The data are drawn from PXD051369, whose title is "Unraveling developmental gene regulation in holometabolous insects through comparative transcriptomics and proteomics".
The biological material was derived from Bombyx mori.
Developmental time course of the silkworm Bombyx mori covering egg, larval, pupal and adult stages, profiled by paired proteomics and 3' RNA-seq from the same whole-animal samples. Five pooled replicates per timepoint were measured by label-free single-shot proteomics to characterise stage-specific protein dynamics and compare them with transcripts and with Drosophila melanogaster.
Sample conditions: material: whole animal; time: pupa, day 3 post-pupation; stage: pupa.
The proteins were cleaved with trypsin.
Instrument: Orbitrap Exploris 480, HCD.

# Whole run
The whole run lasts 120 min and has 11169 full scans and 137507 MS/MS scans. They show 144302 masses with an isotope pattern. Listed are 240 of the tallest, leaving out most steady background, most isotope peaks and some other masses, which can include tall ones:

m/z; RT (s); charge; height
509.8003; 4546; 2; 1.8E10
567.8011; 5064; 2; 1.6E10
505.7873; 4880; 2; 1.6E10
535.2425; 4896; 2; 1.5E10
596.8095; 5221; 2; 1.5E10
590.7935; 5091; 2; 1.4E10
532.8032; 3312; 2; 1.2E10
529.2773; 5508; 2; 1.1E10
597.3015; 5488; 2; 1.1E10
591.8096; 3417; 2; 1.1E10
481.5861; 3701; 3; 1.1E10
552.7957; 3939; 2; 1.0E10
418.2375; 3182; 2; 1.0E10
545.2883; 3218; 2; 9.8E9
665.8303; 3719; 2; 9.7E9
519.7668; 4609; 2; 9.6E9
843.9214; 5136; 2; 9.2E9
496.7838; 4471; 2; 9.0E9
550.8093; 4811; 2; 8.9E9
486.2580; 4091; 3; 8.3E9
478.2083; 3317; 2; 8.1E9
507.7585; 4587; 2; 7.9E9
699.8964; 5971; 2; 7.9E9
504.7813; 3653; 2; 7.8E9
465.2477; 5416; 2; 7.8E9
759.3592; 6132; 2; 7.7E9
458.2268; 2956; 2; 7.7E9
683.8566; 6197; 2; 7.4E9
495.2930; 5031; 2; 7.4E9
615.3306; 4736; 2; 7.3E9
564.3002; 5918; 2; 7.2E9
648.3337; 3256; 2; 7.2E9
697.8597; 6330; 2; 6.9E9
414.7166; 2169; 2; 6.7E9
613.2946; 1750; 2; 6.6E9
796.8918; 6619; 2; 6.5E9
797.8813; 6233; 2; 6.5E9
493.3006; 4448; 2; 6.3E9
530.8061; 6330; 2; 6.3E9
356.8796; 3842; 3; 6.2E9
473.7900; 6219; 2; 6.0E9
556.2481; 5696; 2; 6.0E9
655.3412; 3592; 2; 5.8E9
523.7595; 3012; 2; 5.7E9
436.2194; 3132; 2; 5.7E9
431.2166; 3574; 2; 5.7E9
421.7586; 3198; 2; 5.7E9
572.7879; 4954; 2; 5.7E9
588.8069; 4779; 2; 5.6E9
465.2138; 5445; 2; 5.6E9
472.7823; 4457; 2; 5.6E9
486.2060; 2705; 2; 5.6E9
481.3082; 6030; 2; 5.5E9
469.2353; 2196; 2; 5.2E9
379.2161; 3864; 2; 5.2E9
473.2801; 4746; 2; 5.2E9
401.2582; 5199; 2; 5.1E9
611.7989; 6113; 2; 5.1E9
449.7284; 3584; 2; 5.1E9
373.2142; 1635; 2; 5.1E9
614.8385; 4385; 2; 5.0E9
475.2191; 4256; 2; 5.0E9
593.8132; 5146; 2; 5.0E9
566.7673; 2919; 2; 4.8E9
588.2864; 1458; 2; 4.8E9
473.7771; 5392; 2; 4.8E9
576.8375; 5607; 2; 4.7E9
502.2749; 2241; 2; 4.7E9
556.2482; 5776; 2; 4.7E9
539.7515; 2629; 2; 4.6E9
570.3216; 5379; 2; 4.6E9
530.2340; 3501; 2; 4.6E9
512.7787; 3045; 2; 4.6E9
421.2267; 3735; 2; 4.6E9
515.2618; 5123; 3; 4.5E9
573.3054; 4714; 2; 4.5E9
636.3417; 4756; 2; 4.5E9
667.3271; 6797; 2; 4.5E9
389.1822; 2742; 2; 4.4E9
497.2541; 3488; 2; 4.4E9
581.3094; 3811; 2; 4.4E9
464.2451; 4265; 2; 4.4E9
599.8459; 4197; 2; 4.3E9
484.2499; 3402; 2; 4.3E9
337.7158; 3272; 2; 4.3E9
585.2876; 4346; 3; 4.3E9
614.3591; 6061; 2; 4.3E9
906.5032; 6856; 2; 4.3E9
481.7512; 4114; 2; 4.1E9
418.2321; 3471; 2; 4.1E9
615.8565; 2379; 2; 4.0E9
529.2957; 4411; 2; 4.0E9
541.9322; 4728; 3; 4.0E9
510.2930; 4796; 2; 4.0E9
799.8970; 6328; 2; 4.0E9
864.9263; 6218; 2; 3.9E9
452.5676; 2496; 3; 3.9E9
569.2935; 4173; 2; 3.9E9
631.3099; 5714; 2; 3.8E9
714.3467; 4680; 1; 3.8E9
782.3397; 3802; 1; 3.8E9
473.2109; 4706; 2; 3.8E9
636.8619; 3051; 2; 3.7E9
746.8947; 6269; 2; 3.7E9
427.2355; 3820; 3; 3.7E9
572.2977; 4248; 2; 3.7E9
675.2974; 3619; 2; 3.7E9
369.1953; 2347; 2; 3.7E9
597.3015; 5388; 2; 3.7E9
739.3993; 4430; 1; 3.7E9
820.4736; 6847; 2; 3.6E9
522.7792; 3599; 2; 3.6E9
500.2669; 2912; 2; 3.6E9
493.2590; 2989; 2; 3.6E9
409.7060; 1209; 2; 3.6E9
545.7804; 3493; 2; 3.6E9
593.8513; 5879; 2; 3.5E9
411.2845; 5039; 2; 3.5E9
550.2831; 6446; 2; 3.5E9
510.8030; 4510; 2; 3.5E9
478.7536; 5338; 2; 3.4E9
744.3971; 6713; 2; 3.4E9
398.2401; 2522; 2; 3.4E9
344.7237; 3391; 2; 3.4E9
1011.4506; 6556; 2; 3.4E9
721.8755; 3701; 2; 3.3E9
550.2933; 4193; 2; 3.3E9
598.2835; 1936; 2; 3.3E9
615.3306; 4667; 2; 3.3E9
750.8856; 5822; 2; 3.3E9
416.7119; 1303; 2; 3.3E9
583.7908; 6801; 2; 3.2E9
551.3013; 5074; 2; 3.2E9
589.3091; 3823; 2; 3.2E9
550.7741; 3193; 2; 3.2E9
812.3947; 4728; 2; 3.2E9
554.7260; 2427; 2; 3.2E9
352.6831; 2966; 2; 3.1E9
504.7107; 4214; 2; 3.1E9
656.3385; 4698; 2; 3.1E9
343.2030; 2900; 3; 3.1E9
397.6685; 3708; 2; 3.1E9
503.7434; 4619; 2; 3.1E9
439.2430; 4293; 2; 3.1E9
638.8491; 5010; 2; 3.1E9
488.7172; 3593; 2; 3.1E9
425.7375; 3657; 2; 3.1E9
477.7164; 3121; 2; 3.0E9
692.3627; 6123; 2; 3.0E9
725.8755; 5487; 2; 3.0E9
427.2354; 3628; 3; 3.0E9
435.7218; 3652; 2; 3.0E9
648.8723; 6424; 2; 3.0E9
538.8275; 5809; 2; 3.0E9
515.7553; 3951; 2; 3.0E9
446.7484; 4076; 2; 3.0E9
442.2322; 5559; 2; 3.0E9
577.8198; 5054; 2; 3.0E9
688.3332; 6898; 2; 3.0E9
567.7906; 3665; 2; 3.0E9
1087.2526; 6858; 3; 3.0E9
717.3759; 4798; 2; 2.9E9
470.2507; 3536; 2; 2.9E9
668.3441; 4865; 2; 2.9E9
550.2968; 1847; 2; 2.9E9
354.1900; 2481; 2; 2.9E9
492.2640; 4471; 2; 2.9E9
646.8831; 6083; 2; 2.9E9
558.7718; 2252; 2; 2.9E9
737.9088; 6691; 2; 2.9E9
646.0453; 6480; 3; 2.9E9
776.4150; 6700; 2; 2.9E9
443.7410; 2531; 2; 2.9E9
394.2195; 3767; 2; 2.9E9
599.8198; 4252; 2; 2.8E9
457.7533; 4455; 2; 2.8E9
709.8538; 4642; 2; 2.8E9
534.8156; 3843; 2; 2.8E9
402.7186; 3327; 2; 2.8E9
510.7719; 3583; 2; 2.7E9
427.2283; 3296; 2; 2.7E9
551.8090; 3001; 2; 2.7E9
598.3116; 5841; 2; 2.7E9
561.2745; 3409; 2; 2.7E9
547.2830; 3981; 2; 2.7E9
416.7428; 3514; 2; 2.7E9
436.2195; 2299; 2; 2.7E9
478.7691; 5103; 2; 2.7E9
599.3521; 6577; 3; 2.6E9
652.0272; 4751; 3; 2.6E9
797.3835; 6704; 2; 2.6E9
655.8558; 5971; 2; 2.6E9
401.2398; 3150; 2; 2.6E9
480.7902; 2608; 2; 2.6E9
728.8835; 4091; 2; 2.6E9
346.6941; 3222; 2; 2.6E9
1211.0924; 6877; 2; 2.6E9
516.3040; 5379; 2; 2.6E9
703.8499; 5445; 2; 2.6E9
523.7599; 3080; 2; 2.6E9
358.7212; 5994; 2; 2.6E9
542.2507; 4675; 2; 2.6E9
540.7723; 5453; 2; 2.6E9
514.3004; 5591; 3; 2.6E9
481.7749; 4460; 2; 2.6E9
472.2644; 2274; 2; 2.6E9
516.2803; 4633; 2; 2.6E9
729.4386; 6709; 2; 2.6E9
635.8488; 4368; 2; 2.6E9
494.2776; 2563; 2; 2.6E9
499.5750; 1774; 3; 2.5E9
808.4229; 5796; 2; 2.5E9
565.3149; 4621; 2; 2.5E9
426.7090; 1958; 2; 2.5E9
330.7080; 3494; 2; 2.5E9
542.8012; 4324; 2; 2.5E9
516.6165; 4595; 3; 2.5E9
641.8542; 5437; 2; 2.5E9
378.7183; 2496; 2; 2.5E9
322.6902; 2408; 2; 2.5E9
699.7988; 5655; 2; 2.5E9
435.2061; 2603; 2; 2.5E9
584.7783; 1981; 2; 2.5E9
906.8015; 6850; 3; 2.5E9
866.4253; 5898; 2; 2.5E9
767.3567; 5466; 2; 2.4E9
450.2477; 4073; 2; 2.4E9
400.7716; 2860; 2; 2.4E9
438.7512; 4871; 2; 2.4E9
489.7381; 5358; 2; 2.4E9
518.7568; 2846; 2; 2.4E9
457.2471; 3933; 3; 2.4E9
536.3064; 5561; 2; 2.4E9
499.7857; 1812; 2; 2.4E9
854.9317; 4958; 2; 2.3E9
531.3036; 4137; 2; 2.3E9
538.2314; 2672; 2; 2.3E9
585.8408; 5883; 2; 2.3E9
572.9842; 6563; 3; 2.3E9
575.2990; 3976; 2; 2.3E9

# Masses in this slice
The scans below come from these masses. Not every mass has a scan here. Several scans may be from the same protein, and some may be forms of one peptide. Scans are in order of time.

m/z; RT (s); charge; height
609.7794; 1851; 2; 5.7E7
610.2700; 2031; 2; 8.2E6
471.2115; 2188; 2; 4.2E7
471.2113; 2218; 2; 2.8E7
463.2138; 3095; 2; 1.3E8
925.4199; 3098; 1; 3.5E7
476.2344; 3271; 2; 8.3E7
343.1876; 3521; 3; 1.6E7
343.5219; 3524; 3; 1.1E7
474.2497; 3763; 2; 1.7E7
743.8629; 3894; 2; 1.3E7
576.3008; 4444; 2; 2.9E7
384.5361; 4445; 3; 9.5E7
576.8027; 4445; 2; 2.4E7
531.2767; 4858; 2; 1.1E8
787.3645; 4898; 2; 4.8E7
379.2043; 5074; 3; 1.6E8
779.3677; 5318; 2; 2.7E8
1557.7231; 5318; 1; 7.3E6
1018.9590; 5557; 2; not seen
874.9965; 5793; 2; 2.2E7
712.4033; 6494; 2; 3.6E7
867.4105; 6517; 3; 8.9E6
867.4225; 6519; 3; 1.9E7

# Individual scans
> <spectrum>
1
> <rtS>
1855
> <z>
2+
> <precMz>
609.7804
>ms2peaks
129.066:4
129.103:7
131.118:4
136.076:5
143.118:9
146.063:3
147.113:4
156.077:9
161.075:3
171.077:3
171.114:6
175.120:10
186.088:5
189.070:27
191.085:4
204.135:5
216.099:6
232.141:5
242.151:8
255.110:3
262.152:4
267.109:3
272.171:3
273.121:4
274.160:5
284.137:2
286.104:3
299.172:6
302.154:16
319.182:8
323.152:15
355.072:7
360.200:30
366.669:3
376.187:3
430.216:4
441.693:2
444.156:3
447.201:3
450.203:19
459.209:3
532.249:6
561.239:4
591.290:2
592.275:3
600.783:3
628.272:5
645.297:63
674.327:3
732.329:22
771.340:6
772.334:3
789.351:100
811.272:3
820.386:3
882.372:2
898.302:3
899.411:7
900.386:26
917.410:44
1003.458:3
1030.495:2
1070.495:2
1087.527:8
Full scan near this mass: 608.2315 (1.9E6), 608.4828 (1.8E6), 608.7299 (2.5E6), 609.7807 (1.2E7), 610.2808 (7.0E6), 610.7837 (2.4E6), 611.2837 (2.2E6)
Ions assigned: 917.410 b8-H2O; 450.203 y7-NH3²⁺; 156.077 y1; 899.411 y7-NH3; 216.099 b2; 136.076 imm. Y; 561.239 y4; 267.109 y2-NH3; 286.104 b3-NH3; 447.201 y3; 674.327 y5; 1003.458 y8; 284.137 y2
Peptide call: TNSNQLNYQH
Match probability: 0.99
Alternatives: nothing close
From: Uncharacterized protein (A0A8R2AQY1)

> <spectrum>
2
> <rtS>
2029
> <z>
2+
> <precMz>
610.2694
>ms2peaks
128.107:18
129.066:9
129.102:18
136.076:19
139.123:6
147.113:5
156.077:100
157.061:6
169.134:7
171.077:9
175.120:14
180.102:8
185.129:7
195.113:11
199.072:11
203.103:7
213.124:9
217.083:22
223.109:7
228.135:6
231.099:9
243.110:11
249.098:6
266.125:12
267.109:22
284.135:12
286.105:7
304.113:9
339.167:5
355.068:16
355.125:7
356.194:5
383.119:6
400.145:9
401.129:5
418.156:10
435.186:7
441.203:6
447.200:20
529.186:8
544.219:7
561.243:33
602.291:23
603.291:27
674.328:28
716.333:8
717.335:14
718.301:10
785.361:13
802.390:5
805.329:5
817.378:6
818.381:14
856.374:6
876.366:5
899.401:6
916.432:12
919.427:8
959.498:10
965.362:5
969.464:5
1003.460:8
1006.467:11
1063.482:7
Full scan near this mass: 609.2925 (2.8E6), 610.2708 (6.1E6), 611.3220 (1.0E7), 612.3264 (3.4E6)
Compared with scan 1, the neutral mass is about 0.98 Da heavier. Recurring here: scan 1's y1, y2, y3, y4, y5 and y8. Moved by the same mass: scan 1's b2 to 217.083.
Ions assigned: 156.077 y1; 561.243 y4; 674.328 y5; 217.083 b2; 267.109 y2-NH3; 447.200 y3; 136.076 imm. Y; 785.361 y6-NH3; 916.432 y7; 266.125 y2-H2O; 284.135 y2; 243.110 internal NQ; 199.072 b2-H2O; 418.156 b4; 304.113 b3; 400.145 b4-H2O; 1003.460 y8; 529.186 b5-NH3; 544.219 y4-NH3; 286.105 b3-H2O; 228.135 internal LN; 899.401 y7-NH3; 356.194 internal NQL; 802.390 y6; 401.129 b4-NH3
Peptide call: TN(+0.98)SNQLNYQH
Match probability: 0.95
Alternatives: nothing close
From: Uncharacterized protein (A0A8R2AQY1)

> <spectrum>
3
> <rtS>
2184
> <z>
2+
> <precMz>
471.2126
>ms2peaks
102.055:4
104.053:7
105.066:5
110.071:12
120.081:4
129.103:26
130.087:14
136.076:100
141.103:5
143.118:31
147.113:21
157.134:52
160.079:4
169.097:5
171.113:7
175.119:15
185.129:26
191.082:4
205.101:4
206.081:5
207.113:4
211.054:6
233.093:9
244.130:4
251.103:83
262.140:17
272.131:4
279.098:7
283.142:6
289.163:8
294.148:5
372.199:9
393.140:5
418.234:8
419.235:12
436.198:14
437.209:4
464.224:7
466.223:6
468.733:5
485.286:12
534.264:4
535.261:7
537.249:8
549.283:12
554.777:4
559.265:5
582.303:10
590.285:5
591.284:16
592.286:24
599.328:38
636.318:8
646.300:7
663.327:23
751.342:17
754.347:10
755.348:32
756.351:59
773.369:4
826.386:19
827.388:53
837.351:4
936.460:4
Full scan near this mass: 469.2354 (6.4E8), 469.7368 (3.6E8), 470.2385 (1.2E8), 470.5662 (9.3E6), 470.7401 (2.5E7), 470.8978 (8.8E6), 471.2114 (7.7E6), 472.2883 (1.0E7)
Ions assigned: 136.076 imm. Y; 251.103 a2; 599.328 y5-CH4SO; 663.327 y5; 826.386 y6; 175.119 y1; 436.198 y3; 549.283 y4; 485.286 y4-CH4SO; 372.199 y3-CH4SO; 289.163 y2; 279.098 b2; 104.053 imm. M; 646.300 y5-NH3; 393.140 b3
Peptide call: DYNLM(+15.99)NR
Match probability: 0.99
Alternatives: nothing close
From: Uncharacterized protein (A0A8R2AQY1)

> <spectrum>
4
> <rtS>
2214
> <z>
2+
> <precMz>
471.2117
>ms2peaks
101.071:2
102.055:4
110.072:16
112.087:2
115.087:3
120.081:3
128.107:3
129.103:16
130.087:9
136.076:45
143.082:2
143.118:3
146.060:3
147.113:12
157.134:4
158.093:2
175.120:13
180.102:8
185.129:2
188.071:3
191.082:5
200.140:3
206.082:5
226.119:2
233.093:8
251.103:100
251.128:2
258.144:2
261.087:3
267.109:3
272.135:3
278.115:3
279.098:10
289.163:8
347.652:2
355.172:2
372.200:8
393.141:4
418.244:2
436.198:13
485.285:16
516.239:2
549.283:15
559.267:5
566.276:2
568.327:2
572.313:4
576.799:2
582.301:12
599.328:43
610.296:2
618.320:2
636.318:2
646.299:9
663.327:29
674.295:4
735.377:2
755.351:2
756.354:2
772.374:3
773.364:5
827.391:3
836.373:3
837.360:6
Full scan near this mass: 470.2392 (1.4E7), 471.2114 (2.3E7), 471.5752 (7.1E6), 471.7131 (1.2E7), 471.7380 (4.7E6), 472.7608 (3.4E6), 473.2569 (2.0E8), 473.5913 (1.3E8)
Same precursor as scan 3. Shared peaks include scan 3's b2, b3, y1, y2, y3, y4 and y5.
Ions assigned: 251.103 a2; 136.076 imm. Y; 599.328 y5-CH4SO; 663.327 y5; 485.285 y4-CH4SO; 549.283 y4; 175.120 y1; 436.198 y3; 279.098 b2; 646.299 y5-NH3; 372.200 y3-CH4SO; 289.163 y2; 393.141 b3; 278.115 internal YN; 272.135 y2-NH3; 261.087 b2-H2O; 112.087 imm. R-NH3; 158.093 y1-NH3
Peptide call: DYNLM(+15.99)NR
Match probability: 0.99
Alternatives: nothing close
From: Uncharacterized protein (A0A8R2AQY1)

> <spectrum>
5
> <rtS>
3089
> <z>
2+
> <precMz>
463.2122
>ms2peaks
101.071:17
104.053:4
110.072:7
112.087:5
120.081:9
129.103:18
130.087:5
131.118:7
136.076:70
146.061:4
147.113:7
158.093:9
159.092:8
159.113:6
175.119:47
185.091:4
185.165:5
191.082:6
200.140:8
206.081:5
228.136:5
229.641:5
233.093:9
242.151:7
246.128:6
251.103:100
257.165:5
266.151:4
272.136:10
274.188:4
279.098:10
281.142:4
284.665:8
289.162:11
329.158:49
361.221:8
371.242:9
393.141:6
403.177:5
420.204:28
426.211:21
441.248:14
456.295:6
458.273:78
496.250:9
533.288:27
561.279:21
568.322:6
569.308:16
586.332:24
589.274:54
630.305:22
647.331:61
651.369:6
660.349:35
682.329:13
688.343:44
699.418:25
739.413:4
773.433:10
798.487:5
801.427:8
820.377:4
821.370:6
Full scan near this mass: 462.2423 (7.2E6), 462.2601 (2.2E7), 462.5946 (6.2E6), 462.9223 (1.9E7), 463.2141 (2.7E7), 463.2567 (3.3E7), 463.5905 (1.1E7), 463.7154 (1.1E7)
Compared with scan 4, this peptide measures about 16.00 Da lighter. Recurring here: that scan's b2, b3, y1 and y2. Moved by the same mass: scan 4's y3 to 420.204, y4 to 533.288, y5 to 647.331.
Ions assigned: 251.103 a2; 136.076 imm. Y; 647.331 y5; 175.119 y1; 420.204 y3; 533.288 y4; 630.305 y5-NH3; 289.162 y2; 279.098 b2; 272.136 y2-NH3; 158.093 y1-NH3; 393.141 b3; 403.177 y3-NH3; 112.087 imm. R-NH3; 104.053 imm. M
Peptide call: DYNLMNR
Match probability: 0.99
Alternatives: nothing close
From: Uncharacterized protein (A0A8R2AQY1)
Looks chimeric with: RGDPYVIQPSVR (3+), giving 274.188 y2; 329.158 b3; 361.221 y3; 426.211 b4; 458.273 y4; 586.332 y5; 589.274 b5; 688.343 b6; 699.418 y6; 798.487 y7; 801.427 b7

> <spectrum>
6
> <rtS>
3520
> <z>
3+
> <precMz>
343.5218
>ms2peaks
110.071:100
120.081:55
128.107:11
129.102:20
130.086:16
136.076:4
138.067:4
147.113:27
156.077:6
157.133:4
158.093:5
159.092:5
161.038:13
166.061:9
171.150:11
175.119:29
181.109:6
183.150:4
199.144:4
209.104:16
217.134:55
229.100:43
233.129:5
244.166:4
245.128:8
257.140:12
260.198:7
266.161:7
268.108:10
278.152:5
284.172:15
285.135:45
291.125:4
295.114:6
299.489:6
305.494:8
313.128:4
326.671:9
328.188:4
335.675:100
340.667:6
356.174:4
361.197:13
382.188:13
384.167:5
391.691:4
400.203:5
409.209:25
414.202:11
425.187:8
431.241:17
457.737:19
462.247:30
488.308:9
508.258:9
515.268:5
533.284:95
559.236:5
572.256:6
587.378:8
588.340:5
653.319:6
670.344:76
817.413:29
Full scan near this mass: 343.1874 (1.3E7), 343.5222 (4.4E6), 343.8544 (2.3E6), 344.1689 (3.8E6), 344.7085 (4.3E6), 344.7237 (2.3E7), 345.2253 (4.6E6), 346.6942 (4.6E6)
Ions assigned: 110.071 imm. H; 335.675 y5²⁺; 533.284 y4; 670.344 y5; 217.134 internal PF-CO; 120.081 imm. F; 285.135 internal FH; 462.247 y3; 175.119 y1; 817.413 y6; 409.209 y6²⁺; 457.737 y7²⁺; 209.104 internal HA; 361.197 y2; 382.188 internal PFH; 257.140 internal FH-CO; 326.671 y5-H2O²⁺; 245.128 internal PF; 305.494 y7³⁺; 181.109 internal HA-CO; 653.319 y5-NH3; 158.093 y1-NH3; 400.203 y6-H2O²⁺; 159.092 imm. W; 183.150 a2; 356.174 internal FHA
Peptide call: IPFHATWR picked at isotope +1
Match probability: 0.99
Alternatives: nothing close
From: MBD domain-containing protein (A0A8R2M3T4)

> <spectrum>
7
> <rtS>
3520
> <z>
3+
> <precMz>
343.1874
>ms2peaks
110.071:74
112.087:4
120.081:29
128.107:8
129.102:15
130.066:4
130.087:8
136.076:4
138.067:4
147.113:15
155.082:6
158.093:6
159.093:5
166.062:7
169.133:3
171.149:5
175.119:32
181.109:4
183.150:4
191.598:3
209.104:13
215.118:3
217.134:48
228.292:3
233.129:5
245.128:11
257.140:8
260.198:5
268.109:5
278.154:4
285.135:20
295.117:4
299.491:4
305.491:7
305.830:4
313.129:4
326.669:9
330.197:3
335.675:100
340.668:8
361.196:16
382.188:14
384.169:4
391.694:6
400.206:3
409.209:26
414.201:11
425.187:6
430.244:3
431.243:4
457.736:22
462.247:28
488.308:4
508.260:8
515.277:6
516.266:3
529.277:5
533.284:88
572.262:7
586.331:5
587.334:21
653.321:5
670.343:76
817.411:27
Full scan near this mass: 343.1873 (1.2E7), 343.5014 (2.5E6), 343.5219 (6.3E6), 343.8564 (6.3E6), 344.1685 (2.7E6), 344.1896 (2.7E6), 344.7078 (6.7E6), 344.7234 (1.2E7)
Ions assigned: 335.675 y5²⁺; 533.284 y4; 670.343 y5; 110.071 imm. H; 217.134 internal PF-CO; 175.119 y1; 120.081 imm. F; 462.247 y3; 817.411 y6; 409.209 y6²⁺; 457.736 y7²⁺; 285.135 internal FH; 361.196 y2; 382.188 internal PFH; 209.104 internal HA; 245.128 internal PF; 326.669 y5-H2O²⁺; 257.140 internal FH-CO; 305.491 y7³⁺; 515.277 y4-H2O; 158.093 y1-NH3; 653.321 y5-NH3; 159.093 imm. W; 181.109 internal HA-CO; 183.150 a2; 112.087 imm. R-NH3; 400.206 y6-H2O²⁺
Peptide call: IPFHATWR
Match probability: 0.99
Alternatives: nothing close
From: MBD domain-containing protein (A0A8R2M3T4)

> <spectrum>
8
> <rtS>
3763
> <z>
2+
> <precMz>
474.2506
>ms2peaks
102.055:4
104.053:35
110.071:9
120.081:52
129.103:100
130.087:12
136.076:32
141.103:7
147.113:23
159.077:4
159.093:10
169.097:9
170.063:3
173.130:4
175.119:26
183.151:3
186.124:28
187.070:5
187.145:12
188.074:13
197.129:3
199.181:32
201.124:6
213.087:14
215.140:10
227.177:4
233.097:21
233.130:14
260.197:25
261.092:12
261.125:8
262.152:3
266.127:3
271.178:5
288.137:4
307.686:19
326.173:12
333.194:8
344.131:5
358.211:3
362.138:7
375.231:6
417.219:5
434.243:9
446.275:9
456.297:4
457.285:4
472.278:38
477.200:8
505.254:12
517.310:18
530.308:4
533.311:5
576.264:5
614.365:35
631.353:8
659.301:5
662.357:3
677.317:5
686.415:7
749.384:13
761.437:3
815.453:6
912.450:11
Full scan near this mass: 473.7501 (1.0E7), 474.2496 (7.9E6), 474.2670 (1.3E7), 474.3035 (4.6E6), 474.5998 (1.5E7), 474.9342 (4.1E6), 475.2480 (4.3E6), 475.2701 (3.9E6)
Ions assigned: 120.081 imm. F; 614.365 y6; 175.119 y1; 307.686 y6²⁺; 517.310 y5; 446.275 y4; 187.070 b2; 159.077 a2; 761.437 y7; 262.152 y2; 358.211 y3-NH3
Peptide call: ADFPAALSR
Match probability: 0.98
Alternatives: nothing close
From: MBD domain-containing protein (A0A8R2M3T4)
Looks chimeric with: LIGKPYSEVTWK (3+), giving 147.113 y1; 227.177 b2; 333.194 y2; 434.243 y3; 533.311 y4; 662.357 y5; 749.384 y6; 912.450 y7

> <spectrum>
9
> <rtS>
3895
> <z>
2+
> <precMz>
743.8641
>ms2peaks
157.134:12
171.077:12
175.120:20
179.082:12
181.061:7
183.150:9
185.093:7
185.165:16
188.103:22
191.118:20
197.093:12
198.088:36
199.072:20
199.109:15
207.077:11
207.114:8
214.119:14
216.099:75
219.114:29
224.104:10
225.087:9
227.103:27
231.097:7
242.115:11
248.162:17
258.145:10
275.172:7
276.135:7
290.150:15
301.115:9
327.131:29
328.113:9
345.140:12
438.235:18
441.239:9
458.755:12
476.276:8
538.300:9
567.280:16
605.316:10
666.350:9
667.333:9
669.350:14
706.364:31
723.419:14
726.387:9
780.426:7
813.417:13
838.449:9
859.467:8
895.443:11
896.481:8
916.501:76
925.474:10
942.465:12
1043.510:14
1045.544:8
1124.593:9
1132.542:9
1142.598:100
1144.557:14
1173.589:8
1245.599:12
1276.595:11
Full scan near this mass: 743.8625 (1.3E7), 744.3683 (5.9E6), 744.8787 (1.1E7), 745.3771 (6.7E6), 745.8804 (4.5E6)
Ions assigned: 1142.598 y10; 916.501 y8; 216.099 b2; 198.088 b2-H2O; 706.364 y6; 327.131 b3-H2O; 227.103 internal EP; 188.103 a2; 199.072 b2-NH3; 248.162 y2; 199.109 internal EP-CO; 669.350 internal PITELD; 345.140 b3; 458.755 y8²⁺; 605.316 y5; 328.113 b3-NH3; 667.333 internal PEPITE; 1124.593 y10-H2O; 441.239 internal EPIT; 476.276 y4; 1045.544 y9; 231.097 internal TE
Peptide call: NTEPEPITELDTK
Match probability: 0.90
Alternatives: nothing close
From: MBD domain-containing protein (A0A8R2M3T4)

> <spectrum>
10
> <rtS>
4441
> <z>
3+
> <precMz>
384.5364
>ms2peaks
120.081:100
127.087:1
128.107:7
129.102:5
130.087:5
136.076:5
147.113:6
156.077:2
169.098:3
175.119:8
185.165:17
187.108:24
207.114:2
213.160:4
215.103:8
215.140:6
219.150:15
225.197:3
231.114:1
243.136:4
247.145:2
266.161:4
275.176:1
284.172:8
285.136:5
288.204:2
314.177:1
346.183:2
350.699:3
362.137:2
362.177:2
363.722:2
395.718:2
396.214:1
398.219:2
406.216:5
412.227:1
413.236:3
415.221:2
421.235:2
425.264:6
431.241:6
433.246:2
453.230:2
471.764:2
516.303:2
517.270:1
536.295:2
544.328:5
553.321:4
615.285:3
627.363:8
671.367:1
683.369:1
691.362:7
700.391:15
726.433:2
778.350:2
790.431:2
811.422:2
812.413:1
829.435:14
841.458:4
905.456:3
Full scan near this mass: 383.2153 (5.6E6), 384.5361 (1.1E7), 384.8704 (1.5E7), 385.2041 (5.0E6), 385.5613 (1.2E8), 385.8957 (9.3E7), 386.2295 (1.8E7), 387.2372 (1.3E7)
Ions assigned: 120.081 imm. F; 187.108 internal VD-CO; 219.150 a2; 284.172 y2; 215.103 internal VD; 627.363 y5-CH4SO; 691.362 y5; 431.241 y3; 147.113 y1; 544.328 y4; 285.136 internal FH; 130.087 y1-NH3; 129.102 y1-H2O; 266.161 y2-H2O; 841.458 y7-CH4SO; 905.456 y7; 395.718 y6²⁺; 726.433 y6-CH4SO; 453.230 y7²⁺; 247.145 b2; 362.137 internal DVM(+15.99); 790.431 y6; 421.235 y7-CH4SO²⁺; 398.219 internal IFH; 346.183 y5²⁺; 363.722 y6-CH4SO²⁺
Peptide call: FVDVM(+15.99)IFHK
Match probability: 0.99
Alternatives: nothing close
From: Uncharacterized protein (A0A8R2AQY1)

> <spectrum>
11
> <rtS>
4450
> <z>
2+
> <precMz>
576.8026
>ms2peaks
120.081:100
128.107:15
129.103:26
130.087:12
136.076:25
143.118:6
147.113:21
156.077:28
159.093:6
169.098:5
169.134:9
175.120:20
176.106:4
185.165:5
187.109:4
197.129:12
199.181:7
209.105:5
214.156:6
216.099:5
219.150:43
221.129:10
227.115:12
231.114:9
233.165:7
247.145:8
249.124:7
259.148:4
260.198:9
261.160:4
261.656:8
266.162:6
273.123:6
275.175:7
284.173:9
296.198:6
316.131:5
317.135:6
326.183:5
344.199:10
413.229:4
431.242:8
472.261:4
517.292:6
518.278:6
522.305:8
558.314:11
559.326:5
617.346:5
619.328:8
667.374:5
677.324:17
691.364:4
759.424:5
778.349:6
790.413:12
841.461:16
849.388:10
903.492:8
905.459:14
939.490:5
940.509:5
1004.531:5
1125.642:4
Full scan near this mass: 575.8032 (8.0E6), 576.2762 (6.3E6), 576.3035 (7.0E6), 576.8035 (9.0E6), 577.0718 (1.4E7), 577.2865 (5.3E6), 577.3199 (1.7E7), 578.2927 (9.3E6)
Ions assigned: 120.081 imm. F; 219.150 a2; 129.103 y1-H2O; 147.113 y1; 841.461 y7-CH4SO; 905.459 y7; 130.087 y1-NH3; 284.173 y2; 247.145 b2; 431.242 y3; 266.162 y2-H2O; 1004.531 y8; 691.364 y5; 413.229 y3-H2O
Peptide call: FVDVM(+15.99)IFHK picked at isotope +1
Match probability: 0.95
Alternatives: nothing close
From: Uncharacterized protein (A0A8R2AQY1)

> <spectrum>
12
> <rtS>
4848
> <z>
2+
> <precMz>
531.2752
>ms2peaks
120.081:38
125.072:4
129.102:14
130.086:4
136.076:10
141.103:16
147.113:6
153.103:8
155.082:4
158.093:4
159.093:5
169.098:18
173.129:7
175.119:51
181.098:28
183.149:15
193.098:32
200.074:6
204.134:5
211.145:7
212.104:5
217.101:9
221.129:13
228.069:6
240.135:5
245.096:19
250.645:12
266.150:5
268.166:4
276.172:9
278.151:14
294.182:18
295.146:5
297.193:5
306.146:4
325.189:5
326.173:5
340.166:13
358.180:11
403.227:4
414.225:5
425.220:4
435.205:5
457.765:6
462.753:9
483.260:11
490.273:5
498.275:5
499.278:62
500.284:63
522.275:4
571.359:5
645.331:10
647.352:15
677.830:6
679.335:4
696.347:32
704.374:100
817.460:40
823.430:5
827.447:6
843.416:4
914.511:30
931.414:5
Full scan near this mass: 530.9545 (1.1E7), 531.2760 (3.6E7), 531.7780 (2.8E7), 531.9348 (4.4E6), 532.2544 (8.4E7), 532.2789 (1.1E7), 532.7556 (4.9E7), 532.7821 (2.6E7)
Ions assigned: 704.374 y6; 500.284 y4; 499.278 precursor-CH4SO²⁺; 175.119 y1; 817.460 y7; 120.081 imm. F; 914.511 y8; 181.098 b2-CH4SO; 245.096 b2; 294.182 b3-CH4SO; 647.352 y5; 183.149 internal PL-CO; 340.166 b3-H2O; 250.645 y4²⁺; 483.260 y4-NH3; 358.180 b3; 217.101 a2; 211.145 internal PL; 498.275 b5-CH4SO; 326.173 internal PLD; 522.275 precursor-H2O²⁺; 158.093 y1-NH3; 268.166 internal PLG; 403.227 y3
Peptide call: M(+15.99)PLGFPLDR
Match probability: 0.99
Alternatives: nothing close
From: Uncharacterized protein (A0A8R2AQY1)

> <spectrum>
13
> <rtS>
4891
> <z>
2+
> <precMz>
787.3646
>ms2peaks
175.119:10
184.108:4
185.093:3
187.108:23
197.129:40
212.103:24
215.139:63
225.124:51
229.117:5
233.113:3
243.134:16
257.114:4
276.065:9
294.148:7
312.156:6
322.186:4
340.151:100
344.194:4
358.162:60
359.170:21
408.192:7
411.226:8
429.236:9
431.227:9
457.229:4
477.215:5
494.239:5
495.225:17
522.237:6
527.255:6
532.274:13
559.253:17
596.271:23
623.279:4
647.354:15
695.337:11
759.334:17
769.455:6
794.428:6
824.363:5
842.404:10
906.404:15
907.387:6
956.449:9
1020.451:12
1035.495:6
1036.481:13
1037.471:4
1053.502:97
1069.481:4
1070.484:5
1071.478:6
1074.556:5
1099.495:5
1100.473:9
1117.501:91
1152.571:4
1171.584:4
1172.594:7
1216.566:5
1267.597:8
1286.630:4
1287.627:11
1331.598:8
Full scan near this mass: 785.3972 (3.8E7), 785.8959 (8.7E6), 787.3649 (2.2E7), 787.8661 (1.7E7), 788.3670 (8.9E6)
Ions assigned: 340.151 b3-H2O; 1053.502 y9-CH4SO; 1117.501 y9; 215.139 a2; 358.162 b3; 225.124 b2-H2O; 197.129 internal VP; 212.103 internal PN; 596.271 y5; 359.170 internal PNF; 559.253 y9²⁺; 495.225 y4; 759.334 y6; 243.134 b2; 906.404 y7; 532.274 y5-CH4SO; 1020.451 y8; 695.337 y6-CH4SO; 842.404 y7-CH4SO; 1100.473 y9-NH3; 429.236 a4; 431.227 y4-CH4SO; 956.449 y8-CH4SO; 1267.597 y11-CH4SO; 1331.598 y11; 294.148 y2; 408.192 y3; 312.156 internal DVP; 527.255 y9-CH4SO²⁺; 522.237 internal PNFY; 229.117 internal ID; 1216.566 y10; 1099.495 y9-H2O; 477.215 y4-H2O; 344.194 y3-CH4SO; 1152.571 y10-CH4SO; 623.279 internal PNFYT; 457.229 b4; 184.108 internal PN-CO
Peptide call: EIDVPNFYTSNM(+15.99)K
Match probability: 0.99
Alternatives: nothing close
From: Uncharacterized protein (A0A8R2AQY1)

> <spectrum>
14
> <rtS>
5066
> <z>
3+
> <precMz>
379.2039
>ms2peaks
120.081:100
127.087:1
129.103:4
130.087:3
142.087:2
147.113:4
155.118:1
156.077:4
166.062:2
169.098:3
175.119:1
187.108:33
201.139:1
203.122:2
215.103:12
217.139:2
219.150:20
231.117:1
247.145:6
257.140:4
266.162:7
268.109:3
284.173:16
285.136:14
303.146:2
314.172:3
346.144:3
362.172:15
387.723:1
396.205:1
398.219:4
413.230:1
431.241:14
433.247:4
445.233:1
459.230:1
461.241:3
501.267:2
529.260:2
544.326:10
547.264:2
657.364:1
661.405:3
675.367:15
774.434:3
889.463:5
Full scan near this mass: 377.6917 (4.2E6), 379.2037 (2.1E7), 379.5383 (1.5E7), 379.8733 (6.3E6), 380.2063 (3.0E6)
Relative to scan 10, the neutral mass is about 16.00 Da lighter. Recurring here: that scan's b2, y1, y2, y3 and y4. Shifted by that mass, divided by the ion's charge: scan 10's y5 to 675.367, y6 to 774.434, y6²⁺ to 387.723, y7 to 889.463, y7²⁺ to 445.233.
Ions assigned: 120.081 imm. F; 187.108 internal VD-CO; 219.150 a2; 284.173 y2; 362.172 b3; 675.367 y5; 285.136 internal FH; 431.241 y3; 215.103 internal VD; 544.326 y4; 266.162 y2-H2O; 247.145 b2; 889.463 y7; 129.103 y1-H2O; 398.219 internal IFH; 147.113 y1; 257.140 internal FH-CO; 433.247 a4; 774.434 y6; 346.144 internal DVM; 130.087 y1-NH3; 314.172 internal VDV; 461.241 b4; 529.260 internal MIFH; 203.122 internal VM-CO; 231.117 internal VM; 445.233 y7²⁺; 413.230 y3-H2O; 387.723 y6²⁺; 459.230 internal DVMI
Peptide call: FVDVMIFHK
Match probability: 0.99
Alternatives: nothing close
From: Uncharacterized protein (A0A8R2AQY1)

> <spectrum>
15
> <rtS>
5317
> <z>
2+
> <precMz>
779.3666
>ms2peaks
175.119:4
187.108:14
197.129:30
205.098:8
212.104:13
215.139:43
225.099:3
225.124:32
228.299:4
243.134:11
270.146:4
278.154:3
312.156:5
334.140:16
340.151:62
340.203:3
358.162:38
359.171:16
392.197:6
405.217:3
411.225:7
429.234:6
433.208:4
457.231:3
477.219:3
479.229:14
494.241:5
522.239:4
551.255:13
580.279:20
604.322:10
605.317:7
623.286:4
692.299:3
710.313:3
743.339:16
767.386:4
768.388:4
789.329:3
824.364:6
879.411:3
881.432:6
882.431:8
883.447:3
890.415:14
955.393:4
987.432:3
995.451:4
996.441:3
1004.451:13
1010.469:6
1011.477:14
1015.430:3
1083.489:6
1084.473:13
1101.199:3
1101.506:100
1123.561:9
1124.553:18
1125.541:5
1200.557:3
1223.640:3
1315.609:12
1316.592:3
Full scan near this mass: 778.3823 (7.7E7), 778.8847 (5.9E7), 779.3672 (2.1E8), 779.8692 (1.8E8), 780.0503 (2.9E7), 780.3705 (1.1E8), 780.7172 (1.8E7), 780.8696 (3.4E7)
Against scan 13, the neutral mass is about 16.00 Da lighter. Shared peaks include that scan's b2, b3 and b4. Moved by the same mass: that scan's y2 to 278.154, y3 to 392.197, y4 to 479.229, y5 to 580.279, y6 to 743.339.
Ions assigned: 1101.506 y9; 340.151 b3-H2O; 215.139 a2; 358.162 b3; 225.124 b2-H2O; 197.129 internal VP; 580.279 y5; 359.171 internal PNF; 743.339 y6; 890.415 y7; 479.229 y4; 212.104 internal PN; 1084.473 y9-NH3; 551.255 y9²⁺; 1004.451 y8; 1315.609 y11; 243.134 b2; 429.234 a4; 1083.489 y9-H2O; 392.197 y3; 312.156 internal DVP; 623.286 internal PNFYT; 522.239 internal PNFY; 710.313 internal PNFYTS; 1200.557 y10; 278.154 y2; 457.231 b4; 987.432 y8-NH3
Peptide call: EIDVPNFYTSNMK
Match probability: 0.99
Alternatives: nothing close
From: Uncharacterized protein (A0A8R2AQY1)

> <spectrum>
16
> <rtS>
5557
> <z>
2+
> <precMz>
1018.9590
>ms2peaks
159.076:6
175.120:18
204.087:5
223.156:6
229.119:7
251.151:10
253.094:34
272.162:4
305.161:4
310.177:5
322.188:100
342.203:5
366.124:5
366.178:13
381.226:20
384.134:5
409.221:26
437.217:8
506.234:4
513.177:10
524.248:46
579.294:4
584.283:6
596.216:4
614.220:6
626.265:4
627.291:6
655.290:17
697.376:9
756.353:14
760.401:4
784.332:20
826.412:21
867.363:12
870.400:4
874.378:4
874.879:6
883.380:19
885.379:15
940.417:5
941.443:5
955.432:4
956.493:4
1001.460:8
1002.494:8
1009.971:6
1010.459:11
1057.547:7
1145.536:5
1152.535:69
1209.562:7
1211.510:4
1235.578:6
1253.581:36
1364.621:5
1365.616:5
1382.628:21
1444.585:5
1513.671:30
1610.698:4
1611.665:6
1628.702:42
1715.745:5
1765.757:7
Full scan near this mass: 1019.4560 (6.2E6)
Ions assigned: 756.353 y6; 1010.459 precursor-NH3²⁺; 229.119 b2; 1009.971 precursor-H2O²⁺; 310.177 y2; 1145.536 y9; 342.203 b3; 870.400 y7
Peptide call: LDLASDNYFQNPDAYYK
Match probability: 0.45
Alternatives: nothing close
From: Defective in cullin neddylation protein (692843, Q2F653), if the peptide is right

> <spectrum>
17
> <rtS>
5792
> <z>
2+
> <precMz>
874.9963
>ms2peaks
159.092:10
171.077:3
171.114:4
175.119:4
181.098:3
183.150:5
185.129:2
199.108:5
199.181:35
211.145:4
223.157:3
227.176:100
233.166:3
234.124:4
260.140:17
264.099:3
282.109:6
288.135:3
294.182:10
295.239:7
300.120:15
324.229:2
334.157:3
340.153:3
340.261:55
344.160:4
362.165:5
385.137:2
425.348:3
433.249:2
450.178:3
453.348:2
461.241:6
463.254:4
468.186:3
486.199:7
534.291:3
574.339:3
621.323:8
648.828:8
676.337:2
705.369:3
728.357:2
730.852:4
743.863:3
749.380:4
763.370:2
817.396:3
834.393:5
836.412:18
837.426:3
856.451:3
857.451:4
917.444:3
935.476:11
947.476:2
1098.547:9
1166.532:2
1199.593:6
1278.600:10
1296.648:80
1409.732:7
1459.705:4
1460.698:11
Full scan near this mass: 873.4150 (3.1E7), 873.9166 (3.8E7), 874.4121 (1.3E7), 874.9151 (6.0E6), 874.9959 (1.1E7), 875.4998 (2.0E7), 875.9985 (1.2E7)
Ions assigned: 227.176 b2; 1296.648 y12; 340.261 b3; 199.181 a2; 836.412 y8; 935.476 y9; 1098.547 y10; 648.828 y12²⁺; 621.323 y6; 1409.732 y13; 1199.593 y11; 461.241 internal PTYV; 199.108 internal PT; 183.150 internal IP-CO; 749.380 y7; 463.254 y4; 171.114 internal PT-CO; 211.145 internal IP; 705.369 y13²⁺; 425.348 a4; 534.291 y5; 181.098 internal PT-H2O; 324.229 internal IIP; 453.348 b4; 676.337 internal PTYVSQ
Peptide call: LLIIPTYVSQSATTNK
Match probability: 0.99
Alternatives: nothing close
From: MBD domain-containing protein (A0A8R2M3T4)

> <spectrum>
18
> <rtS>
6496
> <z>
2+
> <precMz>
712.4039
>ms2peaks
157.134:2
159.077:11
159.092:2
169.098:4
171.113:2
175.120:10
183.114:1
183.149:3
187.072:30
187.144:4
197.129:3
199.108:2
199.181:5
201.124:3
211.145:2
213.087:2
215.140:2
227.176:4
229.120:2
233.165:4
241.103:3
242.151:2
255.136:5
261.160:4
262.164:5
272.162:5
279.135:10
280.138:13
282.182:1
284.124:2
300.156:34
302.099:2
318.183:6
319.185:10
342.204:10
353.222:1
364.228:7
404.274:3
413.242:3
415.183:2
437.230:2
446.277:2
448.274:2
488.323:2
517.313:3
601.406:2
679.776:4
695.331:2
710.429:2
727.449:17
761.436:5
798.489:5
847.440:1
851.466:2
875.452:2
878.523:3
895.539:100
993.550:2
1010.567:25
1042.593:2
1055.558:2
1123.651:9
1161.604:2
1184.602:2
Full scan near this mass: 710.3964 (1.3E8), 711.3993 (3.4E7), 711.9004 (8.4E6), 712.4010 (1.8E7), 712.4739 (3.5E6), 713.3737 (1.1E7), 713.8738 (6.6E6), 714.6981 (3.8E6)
Ions assigned: 895.539 y9; 300.156 b3; 187.072 b2; 1010.567 y10; 727.449 y7; 159.077 a2; 175.120 y1; 342.204 internal LLD; 1123.651 y11; 364.228 y7²⁺; 272.162 a3; 199.181 internal LL-CO; 798.489 y8; 227.176 internal LL; 169.098 internal PA; 413.242 b4; 517.313 y5; 183.149 internal PL-CO; 201.124 internal LS; 229.120 internal LD; 211.145 internal PL; 213.087 internal DP; 284.124 internal DPA; 448.274 y9²⁺; 446.277 y4; 282.182 internal APL; 183.114 internal LS-H2O; 353.222 internal APLA
Peptide call: DALLDPAPLAALSR picked at isotope +1
Match probability: 0.99
Alternatives: nothing close
From: MBD domain-containing protein (A0A8R2M3T4)

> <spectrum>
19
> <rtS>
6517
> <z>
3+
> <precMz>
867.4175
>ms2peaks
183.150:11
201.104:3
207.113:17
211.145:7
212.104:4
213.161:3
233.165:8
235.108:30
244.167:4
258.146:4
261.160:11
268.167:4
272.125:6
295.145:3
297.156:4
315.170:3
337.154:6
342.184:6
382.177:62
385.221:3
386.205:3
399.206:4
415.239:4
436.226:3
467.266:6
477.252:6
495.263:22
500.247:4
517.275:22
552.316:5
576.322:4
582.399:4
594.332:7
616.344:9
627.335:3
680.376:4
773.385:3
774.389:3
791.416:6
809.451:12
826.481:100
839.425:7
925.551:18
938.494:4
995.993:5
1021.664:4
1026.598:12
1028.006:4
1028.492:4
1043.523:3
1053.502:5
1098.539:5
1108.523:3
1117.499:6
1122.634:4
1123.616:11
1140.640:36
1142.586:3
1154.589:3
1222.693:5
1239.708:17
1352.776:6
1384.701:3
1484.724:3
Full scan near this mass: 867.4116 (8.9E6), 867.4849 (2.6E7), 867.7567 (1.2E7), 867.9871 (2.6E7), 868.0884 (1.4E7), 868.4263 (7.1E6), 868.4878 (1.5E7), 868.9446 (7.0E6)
Ions assigned: 839.425 b15-NH3²⁺; 1117.499 y9; 342.184 b3; 995.993 y17-CH4SO²⁺; 1053.502 b18²⁺; 1028.006 y17²⁺; 399.206 b4; 1384.701 b12; 201.104 a2
Peptide call: MPLGFPLDREIDVPNFYTSNM(+15.99)K
Match probability: 0.90
Alternatives: nothing close
From: Uncharacterized protein (A0A8R2AQY1)
Looks chimeric with: SFFLVNTVPLVNQQK (2+), giving 235.108 b2; 382.177 b3; 495.263 b4; 517.275 y4; 594.332 b5; 616.344 y5; 826.481 y7; 925.551 y8; 1026.598 y9; 1140.640 y10; 1239.708 y11

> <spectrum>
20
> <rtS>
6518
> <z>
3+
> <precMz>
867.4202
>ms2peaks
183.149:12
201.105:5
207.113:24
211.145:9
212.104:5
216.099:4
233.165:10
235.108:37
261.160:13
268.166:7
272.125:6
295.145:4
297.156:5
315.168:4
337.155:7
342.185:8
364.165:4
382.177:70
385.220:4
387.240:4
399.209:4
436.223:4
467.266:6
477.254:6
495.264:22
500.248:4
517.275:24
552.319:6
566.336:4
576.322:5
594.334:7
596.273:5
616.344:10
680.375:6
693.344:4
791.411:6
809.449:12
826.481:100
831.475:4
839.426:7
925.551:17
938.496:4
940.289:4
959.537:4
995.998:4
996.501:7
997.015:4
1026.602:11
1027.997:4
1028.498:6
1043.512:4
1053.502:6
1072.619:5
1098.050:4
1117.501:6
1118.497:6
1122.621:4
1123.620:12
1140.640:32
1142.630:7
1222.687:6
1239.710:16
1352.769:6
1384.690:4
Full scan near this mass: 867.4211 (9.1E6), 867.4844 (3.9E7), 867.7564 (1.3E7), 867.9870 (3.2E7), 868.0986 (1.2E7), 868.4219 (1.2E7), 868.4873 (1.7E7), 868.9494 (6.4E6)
Same precursor as scan 19 and at about the same time. The peaks in common include scan 19's b3, b4, b12, y9 and y17²⁺.
Ions assigned: 342.185 b3; 839.426 b15-NH3²⁺; 996.501 y17-CH4SO²⁺ 13C; 1053.502 y9-CH4SO; 1118.497 y9 13C; 1028.498 y17²⁺ 13C; 1117.501 y9; 201.105 a2; 596.273 y5; 1384.690 b12; 399.209 b4; 995.998 y17-CH4SO²⁺; 1027.997 y17²⁺
Peptide call: MPLGFPLDREIDVPNFYTSNM(+15.99)K
Match probability: 0.90
Alternatives: nothing close
From: Uncharacterized protein (A0A8R2AQY1)
Looks chimeric with: SFFLVNTVPLVNQQK (2+), giving 235.108 b2; 382.177 b3; 495.264 b4; 517.275 y4; 616.344 y5; 826.481 y7; 925.551 y8; 1026.602 y9; 1140.640 y10; 1239.710 y11

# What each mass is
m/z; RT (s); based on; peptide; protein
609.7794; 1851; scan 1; TNSNQLNYQH; Uncharacterized protein (A0A8R2AQY1)
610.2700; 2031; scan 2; TN(+0.98)SNQLNYQH; Uncharacterized protein (A0A8R2AQY1)
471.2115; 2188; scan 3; DYNLM(+15.99)NR; Uncharacterized protein (A0A8R2AQY1)
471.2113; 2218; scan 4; DYNLM(+15.99)NR; Uncharacterized protein (A0A8R2AQY1)
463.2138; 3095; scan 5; DYNLMNR; Uncharacterized protein (A0A8R2AQY1)
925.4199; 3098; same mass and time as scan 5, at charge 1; DYNLMNR; Uncharacterized protein (A0A8R2AQY1)
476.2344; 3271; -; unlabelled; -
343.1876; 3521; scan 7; IPFHATWR; MBD domain-containing protein (A0A8R2M3T4)
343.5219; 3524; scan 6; IPFHATWR picked at isotope +1; MBD domain-containing protein (A0A8R2M3T4)
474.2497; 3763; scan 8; ADFPAALSR; MBD domain-containing protein (A0A8R2M3T4)
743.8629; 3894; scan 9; NTEPEPITELDTK; MBD domain-containing protein (A0A8R2M3T4)
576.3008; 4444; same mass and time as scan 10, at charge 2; FVDVM(+15.99)IFHK; Uncharacterized protein (A0A8R2AQY1)
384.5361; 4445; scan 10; FVDVM(+15.99)IFHK; Uncharacterized protein (A0A8R2AQY1)
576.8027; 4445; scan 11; FVDVM(+15.99)IFHK picked at isotope +1; Uncharacterized protein (A0A8R2AQY1)
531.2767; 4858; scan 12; M(+15.99)PLGFPLDR; Uncharacterized protein (A0A8R2AQY1)
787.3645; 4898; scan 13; EIDVPNFYTSNM(+15.99)K; Uncharacterized protein (A0A8R2AQY1)
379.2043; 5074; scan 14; FVDVMIFHK; Uncharacterized protein (A0A8R2AQY1)
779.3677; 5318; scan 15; EIDVPNFYTSNMK; Uncharacterized protein (A0A8R2AQY1)
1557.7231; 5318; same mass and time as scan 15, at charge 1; EIDVPNFYTSNMK; Uncharacterized protein (A0A8R2AQY1)
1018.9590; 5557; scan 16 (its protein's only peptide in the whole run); LDLASDNYFQNPDAYYK (only a guess); Defective in cullin neddylation protein (Q2F653), if the peptide is right (rests on one peptide)
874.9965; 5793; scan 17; LLIIPTYVSQSATTNK; MBD domain-containing protein (A0A8R2M3T4)
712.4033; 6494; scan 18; DALLDPAPLAALSR picked at isotope +1; MBD domain-containing protein (A0A8R2M3T4)
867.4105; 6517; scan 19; MPLGFPLDREIDVPNFYTSNM(+15.99)K; Uncharacterized protein (A0A8R2AQY1)
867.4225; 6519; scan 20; MPLGFPLDREIDVPNFYTSNM(+15.99)K; Uncharacterized protein (A0A8R2AQY1)

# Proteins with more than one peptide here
- Scans 1, 2, 3, 4, 5, 10, 11, 12, 13, 14, 15, 19 and 20: 6 peptides of Uncharacterized protein (A0A8R2AQY1). These scans cover residues 663-693, 710-716 and 734-743 of its 743 residues.
- Scans 6, 7, 8, 9, 17 and 18: 5 peptides of MBD domain-containing protein (A0A8R2M3T4). These scans cover residues 94-106, 656-669, 733-741, 799-814 and 914-921 of its 928 residues.